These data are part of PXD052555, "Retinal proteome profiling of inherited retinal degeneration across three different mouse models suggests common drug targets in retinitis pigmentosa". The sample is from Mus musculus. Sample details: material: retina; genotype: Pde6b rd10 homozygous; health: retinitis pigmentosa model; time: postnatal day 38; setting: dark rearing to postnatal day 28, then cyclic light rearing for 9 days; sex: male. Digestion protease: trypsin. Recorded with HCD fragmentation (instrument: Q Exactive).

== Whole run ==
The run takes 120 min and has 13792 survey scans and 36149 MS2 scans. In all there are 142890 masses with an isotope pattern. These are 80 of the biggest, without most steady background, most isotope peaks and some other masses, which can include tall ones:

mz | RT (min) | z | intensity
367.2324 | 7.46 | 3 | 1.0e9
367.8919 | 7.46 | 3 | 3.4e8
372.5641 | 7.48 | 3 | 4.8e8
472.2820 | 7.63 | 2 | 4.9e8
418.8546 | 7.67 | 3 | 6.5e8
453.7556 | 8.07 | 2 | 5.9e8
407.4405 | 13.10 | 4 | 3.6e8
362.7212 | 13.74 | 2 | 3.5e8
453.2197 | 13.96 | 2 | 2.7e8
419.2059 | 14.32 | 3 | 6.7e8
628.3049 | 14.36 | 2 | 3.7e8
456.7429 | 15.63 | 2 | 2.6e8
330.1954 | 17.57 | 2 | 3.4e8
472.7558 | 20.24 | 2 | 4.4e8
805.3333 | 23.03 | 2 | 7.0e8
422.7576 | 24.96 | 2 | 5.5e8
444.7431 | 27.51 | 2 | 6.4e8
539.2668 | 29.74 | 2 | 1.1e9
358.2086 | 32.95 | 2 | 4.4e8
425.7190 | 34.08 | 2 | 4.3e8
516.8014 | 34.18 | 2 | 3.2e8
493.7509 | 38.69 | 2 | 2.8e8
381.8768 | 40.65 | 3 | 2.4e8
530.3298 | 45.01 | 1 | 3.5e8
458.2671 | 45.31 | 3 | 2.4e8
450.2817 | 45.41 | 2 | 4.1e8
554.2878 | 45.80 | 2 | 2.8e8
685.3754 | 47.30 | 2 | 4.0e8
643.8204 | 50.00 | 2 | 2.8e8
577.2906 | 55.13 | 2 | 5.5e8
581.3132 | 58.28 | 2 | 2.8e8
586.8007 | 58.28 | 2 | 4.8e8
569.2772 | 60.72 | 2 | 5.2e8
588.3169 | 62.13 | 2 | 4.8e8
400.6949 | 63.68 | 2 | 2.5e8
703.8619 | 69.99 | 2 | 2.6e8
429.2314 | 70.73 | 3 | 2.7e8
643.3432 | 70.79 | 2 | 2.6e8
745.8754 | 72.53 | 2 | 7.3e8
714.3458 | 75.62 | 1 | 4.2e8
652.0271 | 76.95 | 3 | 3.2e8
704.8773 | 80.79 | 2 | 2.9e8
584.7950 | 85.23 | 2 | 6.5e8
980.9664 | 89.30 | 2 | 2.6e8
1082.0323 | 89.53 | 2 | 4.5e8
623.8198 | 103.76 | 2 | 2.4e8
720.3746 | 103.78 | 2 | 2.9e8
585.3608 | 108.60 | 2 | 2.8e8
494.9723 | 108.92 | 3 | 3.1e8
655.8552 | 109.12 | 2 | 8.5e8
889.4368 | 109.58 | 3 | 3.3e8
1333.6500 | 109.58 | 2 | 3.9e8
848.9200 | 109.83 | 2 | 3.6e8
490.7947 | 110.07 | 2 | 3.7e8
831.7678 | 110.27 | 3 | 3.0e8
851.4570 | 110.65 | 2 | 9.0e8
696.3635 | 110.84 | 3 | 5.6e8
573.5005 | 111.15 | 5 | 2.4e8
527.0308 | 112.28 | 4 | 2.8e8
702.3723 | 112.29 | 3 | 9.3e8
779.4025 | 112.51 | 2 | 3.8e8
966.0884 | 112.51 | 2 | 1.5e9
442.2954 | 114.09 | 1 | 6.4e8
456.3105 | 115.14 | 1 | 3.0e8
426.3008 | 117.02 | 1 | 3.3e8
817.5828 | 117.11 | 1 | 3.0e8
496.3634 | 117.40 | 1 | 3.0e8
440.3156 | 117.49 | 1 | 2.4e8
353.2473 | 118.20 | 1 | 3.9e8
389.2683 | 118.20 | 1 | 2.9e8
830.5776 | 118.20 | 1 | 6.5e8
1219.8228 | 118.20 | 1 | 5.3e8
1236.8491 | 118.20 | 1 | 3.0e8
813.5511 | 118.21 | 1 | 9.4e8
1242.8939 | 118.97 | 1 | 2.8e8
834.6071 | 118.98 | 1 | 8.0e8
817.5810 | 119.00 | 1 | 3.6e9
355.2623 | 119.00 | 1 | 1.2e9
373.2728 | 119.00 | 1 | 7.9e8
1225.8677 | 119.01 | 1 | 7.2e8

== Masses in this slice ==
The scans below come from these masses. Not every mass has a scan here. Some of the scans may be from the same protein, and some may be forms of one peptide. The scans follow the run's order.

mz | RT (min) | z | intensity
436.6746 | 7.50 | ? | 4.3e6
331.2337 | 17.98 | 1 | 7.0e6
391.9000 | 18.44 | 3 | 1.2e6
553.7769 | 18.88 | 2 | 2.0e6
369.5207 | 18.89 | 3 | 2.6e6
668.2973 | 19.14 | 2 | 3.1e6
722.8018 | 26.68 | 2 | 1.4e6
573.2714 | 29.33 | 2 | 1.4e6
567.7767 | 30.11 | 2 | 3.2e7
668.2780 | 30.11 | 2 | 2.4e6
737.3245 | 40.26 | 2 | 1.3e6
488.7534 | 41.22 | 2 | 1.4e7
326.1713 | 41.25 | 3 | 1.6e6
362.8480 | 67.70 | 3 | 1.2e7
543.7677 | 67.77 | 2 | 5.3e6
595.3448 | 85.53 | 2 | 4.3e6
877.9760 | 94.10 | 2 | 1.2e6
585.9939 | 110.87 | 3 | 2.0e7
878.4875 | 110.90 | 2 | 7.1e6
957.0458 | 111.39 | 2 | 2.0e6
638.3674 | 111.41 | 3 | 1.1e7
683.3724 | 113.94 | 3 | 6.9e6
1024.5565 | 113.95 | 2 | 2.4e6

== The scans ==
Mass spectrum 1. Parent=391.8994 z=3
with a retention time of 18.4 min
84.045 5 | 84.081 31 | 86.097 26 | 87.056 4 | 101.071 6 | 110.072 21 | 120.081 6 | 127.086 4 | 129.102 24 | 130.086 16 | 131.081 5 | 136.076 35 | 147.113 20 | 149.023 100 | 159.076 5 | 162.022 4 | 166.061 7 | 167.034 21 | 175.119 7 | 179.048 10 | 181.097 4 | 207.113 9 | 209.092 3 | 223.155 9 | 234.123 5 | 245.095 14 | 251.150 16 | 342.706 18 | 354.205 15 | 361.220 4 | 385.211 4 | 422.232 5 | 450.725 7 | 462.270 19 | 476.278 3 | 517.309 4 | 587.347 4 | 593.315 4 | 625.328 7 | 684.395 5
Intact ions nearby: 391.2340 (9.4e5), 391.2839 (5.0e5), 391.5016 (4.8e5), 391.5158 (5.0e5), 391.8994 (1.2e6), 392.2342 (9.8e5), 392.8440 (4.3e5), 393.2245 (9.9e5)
Peak labels:
- 147.113: y1 +K
- 462.270: y8^2+
- 354.205: y9^3+ +H
- 251.150: b2 +LH
- 422.232: b7^2+
- 129.102: y1-18
- 130.086: y1-17
- 223.155: a2
- 587.347: p^2+
- 84.045: Imm-E-18
- 84.081: Imm-K-17
- 86.097: Imm-L/I
- 110.072: Imm-H
Leading candidate: LHIHRGEIAK [strong, 90%]
Source protein: OCIA domain-containing protein 2 (Ociad2, Q9D8W7)

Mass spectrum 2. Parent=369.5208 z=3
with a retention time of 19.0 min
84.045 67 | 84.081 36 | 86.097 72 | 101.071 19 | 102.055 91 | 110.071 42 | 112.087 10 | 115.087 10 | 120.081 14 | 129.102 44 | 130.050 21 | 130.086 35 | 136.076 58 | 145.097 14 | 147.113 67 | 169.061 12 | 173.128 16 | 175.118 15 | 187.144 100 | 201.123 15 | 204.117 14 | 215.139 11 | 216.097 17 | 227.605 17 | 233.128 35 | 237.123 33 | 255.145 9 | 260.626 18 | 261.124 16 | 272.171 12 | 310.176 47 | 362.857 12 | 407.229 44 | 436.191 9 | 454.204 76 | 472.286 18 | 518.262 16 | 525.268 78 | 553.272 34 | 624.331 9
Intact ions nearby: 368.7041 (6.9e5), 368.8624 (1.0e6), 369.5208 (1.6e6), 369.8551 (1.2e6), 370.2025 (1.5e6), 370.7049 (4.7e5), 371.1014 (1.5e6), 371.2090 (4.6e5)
Peak labels:
- 147.113: y1 +K
- 310.176: y2 +Y
- 407.229: y3 +P
- 204.117: y3^2+
- 129.102: y1-18
- 130.086: y1-17
- 518.262: y4-18
- 169.061: b2-18
- 454.204: b4-18
- 227.605: b4-18^2+
- 553.272: b5-18
- 102.055: a1
- 84.045: Imm-E-18
- 84.081: Imm-K-17
- 112.087: Imm-R-17
- 136.076: Imm-Y
Leading candidate: EGERVEPYK [strong, 90%]
Source protein: ATP-dependent RNA helicase A (Dhx9, O70133)

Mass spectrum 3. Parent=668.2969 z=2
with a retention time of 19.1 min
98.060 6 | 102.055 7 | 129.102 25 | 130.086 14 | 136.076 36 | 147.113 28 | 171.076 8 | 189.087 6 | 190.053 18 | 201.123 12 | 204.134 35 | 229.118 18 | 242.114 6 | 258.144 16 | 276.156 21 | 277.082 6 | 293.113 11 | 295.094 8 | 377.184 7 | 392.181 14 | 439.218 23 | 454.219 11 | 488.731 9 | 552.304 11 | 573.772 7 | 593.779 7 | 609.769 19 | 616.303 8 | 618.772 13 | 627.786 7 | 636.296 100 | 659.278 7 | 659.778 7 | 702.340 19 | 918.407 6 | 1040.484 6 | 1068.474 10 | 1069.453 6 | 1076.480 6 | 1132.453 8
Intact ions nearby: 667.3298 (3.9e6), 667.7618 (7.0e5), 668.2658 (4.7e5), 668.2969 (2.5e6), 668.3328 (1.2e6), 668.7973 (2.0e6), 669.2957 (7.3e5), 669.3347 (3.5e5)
Peak labels:
- 147.113: y1 +K
- 204.134: y2 +G
- 573.772: y10^2+
- 190.053: b1 +(ac)-M(ox)
- 1132.453: b9
- 129.102: y1-18
- 130.086: y1-17
- 636.296: p-64^2+
- 659.778: p-17^2+
- 102.055: Imm-E
Leading candidate: (ac)-M(ox)EEVRGENEGK [strong, 90%]
Source protein: Transcription elongation factor A protein-like 3 (Tceal3, Q8R0A5)

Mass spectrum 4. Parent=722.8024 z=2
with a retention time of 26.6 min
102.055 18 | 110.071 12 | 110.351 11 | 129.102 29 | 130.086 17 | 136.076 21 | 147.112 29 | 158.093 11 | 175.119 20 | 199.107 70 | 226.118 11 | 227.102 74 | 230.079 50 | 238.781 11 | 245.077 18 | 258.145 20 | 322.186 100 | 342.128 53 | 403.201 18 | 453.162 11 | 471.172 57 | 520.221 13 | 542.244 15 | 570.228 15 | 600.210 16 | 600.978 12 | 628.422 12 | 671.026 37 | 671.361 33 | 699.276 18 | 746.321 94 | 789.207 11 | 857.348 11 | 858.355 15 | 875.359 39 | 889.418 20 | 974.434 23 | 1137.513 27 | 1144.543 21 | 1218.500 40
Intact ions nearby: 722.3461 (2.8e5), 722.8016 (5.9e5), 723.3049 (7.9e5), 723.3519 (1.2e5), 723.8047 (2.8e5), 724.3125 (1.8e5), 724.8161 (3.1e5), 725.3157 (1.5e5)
Peak labels:
- 147.112: y1 +K
- 520.221: y4 +DEE
- 746.321: y6 +PE
- 875.359: y7 +E
- 974.434: y8 +V
- 1218.500: y10 +DE
- 227.102: b2 +PE
- 342.128: b3 +D
- 471.172: b4 +E
- 699.276: b6 +VE
- 129.102: y1-18
- 130.086: y1-17
- 258.145: y2-18
- 857.348: y7-18
- 453.162: b4-18
- 199.107: a2
- 245.077: internal ED
- 600.210: internal PEDEE
- 102.055: Imm-E
Leading candidate: PEDEVEPEDEEK [very strong, 99%]
Source protein: Transcription elongation factor A protein-like 3 (Tceal3, Q8R0A5)

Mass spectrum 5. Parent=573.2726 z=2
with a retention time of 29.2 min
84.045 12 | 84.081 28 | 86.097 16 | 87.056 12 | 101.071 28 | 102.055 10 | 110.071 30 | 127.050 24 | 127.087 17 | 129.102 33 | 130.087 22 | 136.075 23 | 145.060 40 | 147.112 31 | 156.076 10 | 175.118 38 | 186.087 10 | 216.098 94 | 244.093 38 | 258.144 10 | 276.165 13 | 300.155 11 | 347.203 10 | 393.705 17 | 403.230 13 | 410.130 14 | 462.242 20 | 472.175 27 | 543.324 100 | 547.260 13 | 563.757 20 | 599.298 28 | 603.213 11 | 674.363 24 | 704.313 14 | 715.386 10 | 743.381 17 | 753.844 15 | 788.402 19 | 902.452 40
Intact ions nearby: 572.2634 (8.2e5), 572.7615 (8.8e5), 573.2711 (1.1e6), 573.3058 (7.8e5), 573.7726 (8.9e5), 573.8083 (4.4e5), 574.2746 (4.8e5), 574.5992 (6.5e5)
Peak labels:
- 175.118: y1 +R
- 347.203: y3 +TA
- 543.324: y5 +PV
- 674.363: y6 +M
- 788.402: y7 +N
- 902.452: y8 +N
- 244.093: b2 +(cam)-DA
- 472.175: b4 +NN
- 603.213: b5 +M
- 145.060: a1
- 216.098: a2
- 186.087: internal AN
- 87.056: Imm-N
Leading candidate: (cam)-DANNMPVTAR [moderate, 65%]
Source protein: a variant or close relative of Peroxiredoxin-6 (Prdx6, O08709), if the peptide is right

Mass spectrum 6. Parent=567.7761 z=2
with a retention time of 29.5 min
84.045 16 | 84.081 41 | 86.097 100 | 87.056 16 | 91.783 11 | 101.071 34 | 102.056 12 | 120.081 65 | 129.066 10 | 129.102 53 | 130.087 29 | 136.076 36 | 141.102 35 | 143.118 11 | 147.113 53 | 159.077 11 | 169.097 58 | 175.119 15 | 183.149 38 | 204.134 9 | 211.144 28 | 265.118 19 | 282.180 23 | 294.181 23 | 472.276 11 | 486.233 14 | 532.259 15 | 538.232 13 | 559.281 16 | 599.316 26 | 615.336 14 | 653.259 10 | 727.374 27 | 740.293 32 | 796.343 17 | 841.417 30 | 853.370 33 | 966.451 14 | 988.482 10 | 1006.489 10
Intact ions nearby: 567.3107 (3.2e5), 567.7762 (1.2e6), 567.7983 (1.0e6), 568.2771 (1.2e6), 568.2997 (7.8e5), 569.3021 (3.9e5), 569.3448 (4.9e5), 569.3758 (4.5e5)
Peak labels: nothing assigned
Leading candidate: no reliable match
A peptide near this m/z would explain some peaks: REEAIQNFK (2+), giving y1 147.113, y2 294.181, b4 486.233, b5 599.316, b6 727.374, b7 841.417, b8 988.482

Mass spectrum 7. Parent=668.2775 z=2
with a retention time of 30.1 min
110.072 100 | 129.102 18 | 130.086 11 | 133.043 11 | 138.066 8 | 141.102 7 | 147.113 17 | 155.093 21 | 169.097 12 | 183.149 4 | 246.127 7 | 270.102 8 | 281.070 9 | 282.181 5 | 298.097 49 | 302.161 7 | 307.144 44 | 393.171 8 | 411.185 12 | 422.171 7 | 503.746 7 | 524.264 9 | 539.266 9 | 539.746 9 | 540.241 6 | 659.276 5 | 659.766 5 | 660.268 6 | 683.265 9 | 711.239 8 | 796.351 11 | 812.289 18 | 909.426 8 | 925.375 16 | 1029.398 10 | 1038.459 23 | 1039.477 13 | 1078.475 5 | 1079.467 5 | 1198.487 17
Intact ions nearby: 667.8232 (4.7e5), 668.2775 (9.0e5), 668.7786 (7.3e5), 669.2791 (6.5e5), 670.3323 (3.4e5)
Peak labels:
- 147.113: y1 +K
- 307.144: y2 +C(cam)
- 422.171: y3 +D
- 711.239: y5 +C(cam)E
- 812.289: y6 +T
- 925.375: y7 +L
- 1038.459: y8 +L
- 1198.487: y9 +C(cam)
- 298.097: b2 +HC(cam)
- 411.185: b3 +L
- 524.264: b4 +L
- 393.171: b6^2+ +TC(cam)
- 129.102: y1-18
- 130.086: y1-17
- 270.102: a2
- 659.276: p-18^2+
- 659.766: p-17^2+
- 110.072: Imm-H
- 133.043: Imm-C(cam)
- 660.268: p-17^2+ isotope
Leading candidate: HC(cam)LLTC(cam)EDC(cam)K [very strong, 99%]
Source protein: OCIA domain-containing protein 2 (Ociad2, Q9D8W7)

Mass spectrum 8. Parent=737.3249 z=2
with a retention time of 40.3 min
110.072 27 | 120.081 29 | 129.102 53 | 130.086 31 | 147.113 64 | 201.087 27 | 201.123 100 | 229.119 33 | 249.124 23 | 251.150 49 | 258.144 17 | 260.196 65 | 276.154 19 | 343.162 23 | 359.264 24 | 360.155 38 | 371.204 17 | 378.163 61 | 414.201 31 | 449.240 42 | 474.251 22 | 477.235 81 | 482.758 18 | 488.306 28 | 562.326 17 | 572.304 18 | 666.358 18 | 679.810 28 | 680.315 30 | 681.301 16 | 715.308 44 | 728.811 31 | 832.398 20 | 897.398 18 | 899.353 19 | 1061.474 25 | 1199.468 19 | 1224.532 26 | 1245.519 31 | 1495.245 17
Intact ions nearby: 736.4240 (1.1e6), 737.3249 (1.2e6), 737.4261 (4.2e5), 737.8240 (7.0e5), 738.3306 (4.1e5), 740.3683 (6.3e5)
Peak labels:
- 147.113: y1 +K
- 276.154: y2 +E
- 474.251: y4 +PT
- 897.398: y8
- 1245.519: y11 +NAY
- 679.810: y12^2+ +I
- 229.119: b2 +DI
- 343.162: b3 +N
- 414.201: b4 +A
- 899.353: b8
- 129.102: y1-18
- 130.086: y1-17
- 258.144: y2-18
- 201.123: a2
- 728.811: p-17^2+
- 680.315: y12^2+ isotope
Leading candidate: DINAYNGETPTEK with a sodium ion in place of a proton (+21.982 Da) (unlocalised) [strong, 90%]
Source protein: Peroxiredoxin-6 (Prdx6, O08709)

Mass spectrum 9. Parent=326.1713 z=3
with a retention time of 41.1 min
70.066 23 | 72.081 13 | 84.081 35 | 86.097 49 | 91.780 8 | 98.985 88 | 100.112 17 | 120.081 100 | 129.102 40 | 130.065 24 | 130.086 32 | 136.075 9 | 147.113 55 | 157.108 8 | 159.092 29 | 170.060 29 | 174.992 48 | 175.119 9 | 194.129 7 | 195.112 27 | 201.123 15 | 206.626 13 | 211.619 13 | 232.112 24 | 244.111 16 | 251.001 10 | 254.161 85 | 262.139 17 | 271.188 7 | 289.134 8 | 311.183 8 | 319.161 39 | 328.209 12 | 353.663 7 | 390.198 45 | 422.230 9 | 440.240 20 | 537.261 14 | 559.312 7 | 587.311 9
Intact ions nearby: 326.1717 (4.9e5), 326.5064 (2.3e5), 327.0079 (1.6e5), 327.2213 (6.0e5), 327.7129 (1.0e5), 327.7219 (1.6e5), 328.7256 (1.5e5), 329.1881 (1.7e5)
Peak labels:
- 147.113: y1 +K
- 262.139: y2 +D
- 319.161: y3 +G
- 390.198: y4 +A
- 537.261: y5 +F
- 254.161: b2 +RP
- 440.240: b3 +W
- 587.311: b4 +F
- 129.102: y1-18
- 130.086: y1-17
- 353.663: y6-17^2+
- 422.230: b3-18
- 211.619: b3-18^2+
- 559.312: a4
- 70.066: Imm-P
- 84.081: Imm-K-17
- 120.081: Imm-F
- 159.092: Imm-W
Leading candidate: RPWFAGDK [very strong, 99%]
Source protein: Glutathione S-transferase Mu 1 (Gstm1, P10649) (or a close relative)

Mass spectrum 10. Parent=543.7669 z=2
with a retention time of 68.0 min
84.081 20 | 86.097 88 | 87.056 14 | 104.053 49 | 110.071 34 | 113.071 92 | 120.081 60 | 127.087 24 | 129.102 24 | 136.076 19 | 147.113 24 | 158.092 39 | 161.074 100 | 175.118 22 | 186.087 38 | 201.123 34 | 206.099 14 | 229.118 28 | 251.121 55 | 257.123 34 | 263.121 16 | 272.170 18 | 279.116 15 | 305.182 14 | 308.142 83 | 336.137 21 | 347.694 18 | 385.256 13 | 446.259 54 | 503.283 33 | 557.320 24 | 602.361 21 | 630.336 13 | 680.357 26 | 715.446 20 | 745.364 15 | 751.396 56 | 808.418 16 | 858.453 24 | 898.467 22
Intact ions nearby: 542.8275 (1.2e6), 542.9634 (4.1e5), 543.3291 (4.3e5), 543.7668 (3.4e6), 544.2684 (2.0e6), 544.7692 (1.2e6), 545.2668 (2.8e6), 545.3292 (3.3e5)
Peak labels:
- 175.118: y1 +R
- 272.170: y2 +P
- 557.320: y4 +WV
- 347.694: y5^2+ +H
- 898.467: y7 +GF
- 158.092: y1-17
- 161.074: a2
- 104.053: Imm-M
- 110.071: Imm-H
- 120.081: Imm-F
Leading candidate: MGGFHWVPR [strong, 95%]
Source protein: Transcription elongation factor A protein-like 3 (Tceal3, Q8R0A5) (or a close relative)
Another precursor seems to contribute: VELDNMPLR (2+), giving b2 229.118, y3 385.256, y5 630.336, y6 745.364, y7 858.453

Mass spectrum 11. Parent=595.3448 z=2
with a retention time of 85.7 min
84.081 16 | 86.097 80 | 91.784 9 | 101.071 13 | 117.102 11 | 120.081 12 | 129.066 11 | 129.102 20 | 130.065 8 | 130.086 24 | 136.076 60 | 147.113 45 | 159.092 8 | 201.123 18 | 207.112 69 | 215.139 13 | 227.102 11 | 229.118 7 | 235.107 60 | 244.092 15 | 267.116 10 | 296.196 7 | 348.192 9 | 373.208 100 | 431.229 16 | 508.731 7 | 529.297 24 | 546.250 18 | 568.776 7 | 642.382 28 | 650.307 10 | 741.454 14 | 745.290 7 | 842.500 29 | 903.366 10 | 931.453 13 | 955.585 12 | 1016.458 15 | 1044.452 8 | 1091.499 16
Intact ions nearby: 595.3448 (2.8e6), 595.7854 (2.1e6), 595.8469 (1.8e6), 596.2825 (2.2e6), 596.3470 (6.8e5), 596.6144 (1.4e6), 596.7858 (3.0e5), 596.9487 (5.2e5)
Peak labels:
- 147.113: y1 +K
- 373.208: y3 +PE
- 529.297: y5 +GV
- 642.382: y6 +L
- 741.454: y7 +V
- 842.500: y8 +T
- 955.585: y9 +L
- 235.107: b2 +AY
- 348.192: b3 +L
- 129.102: y1-18
- 130.086: y1-17
- 431.229: b4-18
- 207.112: a2
- 201.123: internal TV
- 215.139: internal LT
- 227.102: internal PE
- 84.081: Imm-K-17
- 86.097: Imm-L/I
- 136.076: Imm-Y
Leading candidate: AYLTVLGVPEK [very strong, 99%]
Source protein: Cell adhesion molecule 2 (Cadm2, Q8BLQ9)

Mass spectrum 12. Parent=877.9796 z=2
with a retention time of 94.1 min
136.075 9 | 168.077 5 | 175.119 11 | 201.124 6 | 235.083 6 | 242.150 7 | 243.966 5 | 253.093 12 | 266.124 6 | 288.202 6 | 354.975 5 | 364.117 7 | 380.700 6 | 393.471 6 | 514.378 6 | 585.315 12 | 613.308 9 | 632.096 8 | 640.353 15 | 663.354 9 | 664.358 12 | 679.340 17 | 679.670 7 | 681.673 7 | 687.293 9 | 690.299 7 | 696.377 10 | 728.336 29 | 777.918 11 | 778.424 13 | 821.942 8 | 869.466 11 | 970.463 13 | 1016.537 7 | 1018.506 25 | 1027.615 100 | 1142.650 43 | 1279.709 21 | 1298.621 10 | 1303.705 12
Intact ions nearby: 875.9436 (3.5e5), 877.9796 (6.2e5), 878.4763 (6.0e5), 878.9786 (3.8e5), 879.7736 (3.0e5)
Peak labels:
- 175.119: y1 +R
- 288.202: y2 +L
- 514.378: y4 +LI
- 1027.615: y9
- 1142.650: y10 +D
- 1279.709: y11 +H
- 640.353: y11^2+
- 777.918: y13^2+ +FQ
- 201.124: b2 +LS
- 613.308: b5 +FQH
- 728.336: b6 +D
- 585.315: a5
- 869.466: p-17^2+
- 253.093: internal HD
- 266.124: internal QH
- 778.424: y13^2+ isotope
Leading candidate: LSFQHDPETSVLILR [very strong, 99%]
Source protein: Neutral alpha-glucosidase AB (Ganab, Q8BHN3)

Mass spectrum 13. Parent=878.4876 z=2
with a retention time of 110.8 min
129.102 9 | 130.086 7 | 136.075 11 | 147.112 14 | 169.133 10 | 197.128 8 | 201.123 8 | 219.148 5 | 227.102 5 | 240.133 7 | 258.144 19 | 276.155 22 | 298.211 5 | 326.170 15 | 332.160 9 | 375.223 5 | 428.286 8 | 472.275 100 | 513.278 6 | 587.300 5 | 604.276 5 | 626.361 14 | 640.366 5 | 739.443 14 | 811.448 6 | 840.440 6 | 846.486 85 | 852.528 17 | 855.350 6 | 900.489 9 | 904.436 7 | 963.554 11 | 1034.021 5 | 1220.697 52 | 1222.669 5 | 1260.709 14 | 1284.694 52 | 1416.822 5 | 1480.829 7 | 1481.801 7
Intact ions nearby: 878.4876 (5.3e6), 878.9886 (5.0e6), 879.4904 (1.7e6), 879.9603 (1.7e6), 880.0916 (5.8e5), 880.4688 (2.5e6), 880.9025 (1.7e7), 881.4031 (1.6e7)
Peak labels:
- 147.112: y1 +K
- 276.155: y2 +E
- 375.223: y3 +V
- 472.275: y4 +P
- 587.300: y5 +D
- 904.436: y8 +GM(ox)L
- 513.278: b5
- 626.361: b6 +I
- 739.443: b7 +L
- 852.528: b8 +L
- 1284.694: b12
- 129.102: y1-18
- 130.086: y1-17
- 258.144: y2-18
- 840.440: y8-64
- 1220.697: b12-64
- 1416.822: b14-64
- 846.486: p-64^2+
- 169.133: internal PV-28
- 197.128: internal PV
- 298.211: internal LAI
- 326.170: internal LDP
Leading candidate: GRDLAILLGM(ox)LDPVEK [very strong, 99%]
Source protein: Peroxiredoxin-6 (Prdx6, O08709)

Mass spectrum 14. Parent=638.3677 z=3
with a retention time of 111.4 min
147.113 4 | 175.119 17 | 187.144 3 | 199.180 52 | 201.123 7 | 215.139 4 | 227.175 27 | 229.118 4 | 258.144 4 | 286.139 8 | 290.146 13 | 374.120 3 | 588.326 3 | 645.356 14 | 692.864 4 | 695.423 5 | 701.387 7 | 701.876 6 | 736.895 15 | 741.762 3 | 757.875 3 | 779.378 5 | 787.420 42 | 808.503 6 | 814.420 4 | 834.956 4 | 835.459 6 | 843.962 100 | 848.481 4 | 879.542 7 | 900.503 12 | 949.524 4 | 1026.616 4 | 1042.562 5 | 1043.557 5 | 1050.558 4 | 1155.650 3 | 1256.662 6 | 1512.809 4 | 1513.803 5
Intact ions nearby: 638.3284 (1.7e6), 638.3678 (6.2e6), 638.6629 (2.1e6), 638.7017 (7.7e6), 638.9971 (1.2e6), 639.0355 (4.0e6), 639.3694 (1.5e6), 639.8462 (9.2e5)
Peak labels:
- 175.119: y1 +R
- 290.146: y2 +D
- 645.356: y5 +LLE
- 736.895: y12^2+
- 787.420: y13^2+ +T
- 843.962: y14^2+ +L
- 900.503: y15^2+ +I
- 227.175: b2 +II
- 1256.662: y10-17
- 692.864: y11-17^2+
- 834.956: y14-18^2+
- 199.180: a2
- 187.144: internal LT-28
- 201.123: internal LD-28
- 215.139: internal LT
- 229.118: internal LD
- 835.459: y14-18^2+ isotope
Leading candidate: IILTAQPFRLDLLEDR [very strong, 99%]
Source protein: Neutral alpha-glucosidase AB (Ganab, Q8BHN3)

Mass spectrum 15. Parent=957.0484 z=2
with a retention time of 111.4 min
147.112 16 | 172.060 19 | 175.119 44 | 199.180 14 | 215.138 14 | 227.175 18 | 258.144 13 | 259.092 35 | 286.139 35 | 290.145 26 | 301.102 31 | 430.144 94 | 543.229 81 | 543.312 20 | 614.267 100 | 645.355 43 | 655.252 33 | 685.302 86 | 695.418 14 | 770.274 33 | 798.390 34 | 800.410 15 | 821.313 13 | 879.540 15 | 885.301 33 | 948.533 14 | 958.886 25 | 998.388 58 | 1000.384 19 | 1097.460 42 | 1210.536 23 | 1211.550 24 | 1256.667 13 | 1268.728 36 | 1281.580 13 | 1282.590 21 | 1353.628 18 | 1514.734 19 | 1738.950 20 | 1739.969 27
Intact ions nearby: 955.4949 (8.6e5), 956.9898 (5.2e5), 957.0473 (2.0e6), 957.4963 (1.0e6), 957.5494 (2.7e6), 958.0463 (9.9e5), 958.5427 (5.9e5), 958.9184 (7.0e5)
The same neutral mass as scan 14, in a different charge state and at about the same time. The peaks in common include that scan's b2, y1, y2 and y5.
Peak labels:
- 175.119: y1 +R
- 290.145: y2 +D
- 645.355: y5 +LLE
- 227.175: b2 +II
- 1268.728: b11
- 1256.667: y10-17
- 199.180: a2
- 948.533: p-17^2+
Leading candidate: IILTAQPFRLDLLEDR [strong, 90%]
Source protein: Neutral alpha-glucosidase AB (Ganab, Q8BHN3)

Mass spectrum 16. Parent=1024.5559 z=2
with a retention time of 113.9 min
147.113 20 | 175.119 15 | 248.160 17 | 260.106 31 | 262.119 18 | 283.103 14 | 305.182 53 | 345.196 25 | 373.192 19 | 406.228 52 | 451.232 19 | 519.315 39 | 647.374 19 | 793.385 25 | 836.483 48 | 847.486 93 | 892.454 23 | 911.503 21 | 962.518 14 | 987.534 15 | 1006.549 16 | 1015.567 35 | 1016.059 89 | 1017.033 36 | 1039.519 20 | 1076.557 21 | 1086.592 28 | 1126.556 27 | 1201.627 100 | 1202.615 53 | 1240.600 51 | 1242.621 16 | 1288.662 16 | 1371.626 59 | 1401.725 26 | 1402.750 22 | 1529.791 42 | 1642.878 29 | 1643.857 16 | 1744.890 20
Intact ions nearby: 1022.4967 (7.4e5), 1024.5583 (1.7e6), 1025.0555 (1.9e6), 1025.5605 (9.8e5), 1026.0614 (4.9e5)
Peak labels:
- 147.113: y1 +K
- 248.160: y2 +T
- 305.182: y3 +G
- 406.228: y4 +T
- 519.315: y5 +L
- 647.374: y6 +Q
- 847.486: y8 +SL
- 962.518: y9 +D
- 836.483: y15^2+
- 262.119: b2 +NF
- 987.534: b8
- 1086.592: b9 +V
- 1201.627: b10 +D
- 1288.662: b11 +S
- 1401.725: b12 +L
- 1529.791: b13 +Q
- 1642.878: b14 +L
- 892.454: b16-17^2+
- 1015.567: p-18^2+
- 1016.059: p-17^2+
Leading candidate: NFDEILRVVDSLQLTGTK [very strong, 99%]
Source protein: Peroxiredoxin-6 (Prdx6, O08709)

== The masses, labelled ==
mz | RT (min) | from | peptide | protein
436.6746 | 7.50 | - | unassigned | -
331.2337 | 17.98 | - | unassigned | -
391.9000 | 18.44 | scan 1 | LHIHRGEIAK | Ociad2
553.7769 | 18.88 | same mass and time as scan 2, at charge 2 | EGERVEPYK | Dhx9
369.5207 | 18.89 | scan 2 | EGERVEPYK | Dhx9
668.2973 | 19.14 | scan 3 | (ac)-M(ox)EEVRGENEGK | Tceal3
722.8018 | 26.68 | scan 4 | PEDEVEPEDEEK | Tceal3
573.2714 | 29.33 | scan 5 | (cam)-DANNMPVTAR (uncertain) | a variant or close relative of Prdx6, if the peptide is right
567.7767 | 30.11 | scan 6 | unassigned | -
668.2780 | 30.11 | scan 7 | HC(cam)LLTC(cam)EDC(cam)K | Ociad2
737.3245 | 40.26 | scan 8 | DINAYNGETPTEK plus a sodium ion in place of a proton (+21.982 Da), site not determined | Prdx6
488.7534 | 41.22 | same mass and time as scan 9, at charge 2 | RPWFAGDK | Gstm1 (or a close relative)
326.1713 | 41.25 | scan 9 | RPWFAGDK | Gstm1 (or a close relative)
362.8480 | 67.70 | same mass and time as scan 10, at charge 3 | MGGFHWVPR | Tceal3 (or a close relative)
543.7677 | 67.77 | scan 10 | MGGFHWVPR | Tceal3 (or a close relative)
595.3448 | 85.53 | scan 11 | AYLTVLGVPEK | Cadm2
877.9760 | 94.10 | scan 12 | LSFQHDPETSVLILR | Ganab
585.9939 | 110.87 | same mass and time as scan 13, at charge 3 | GRDLAILLGM(ox)LDPVEK | Prdx6
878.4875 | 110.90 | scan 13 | GRDLAILLGM(ox)LDPVEK | Prdx6
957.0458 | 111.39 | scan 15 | IILTAQPFRLDLLEDR | Ganab
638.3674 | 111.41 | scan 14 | IILTAQPFRLDLLEDR | Ganab
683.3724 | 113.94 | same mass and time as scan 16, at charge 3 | NFDEILRVVDSLQLTGTK | Prdx6
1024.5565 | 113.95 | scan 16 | NFDEILRVVDSLQLTGTK | Prdx6

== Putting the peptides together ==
- Scans 1 and 7: 2 peptides of OCIA domain-containing protein 2 (Ociad2, Q9D8W7). These scans cover residues 32-41 and 129-138 of its 154 residues.
- Scans 3, 4 and 10: 3 peptides of Transcription elongation factor A protein-like 3 (Tceal3, Q8R0A5). These scans cover residues 1-11, 18-29 and 158-166 of its 200 residues. 1 of the peptides could also come from a close relative.
- Scans 8, 13 and 16: 3 peptides of Peroxiredoxin-6 (Prdx6, O08709). These scans cover residues 85-97, 107-122 and 156-173 of its 224 residues. Scan 5 may belong here too.
- Scans 12, 14 and 15: 2 peptides of Neutral alpha-glucosidase AB (Ganab, Q8BHN3). These scans cover residues 149-164 and 915-929 of its 944 residues.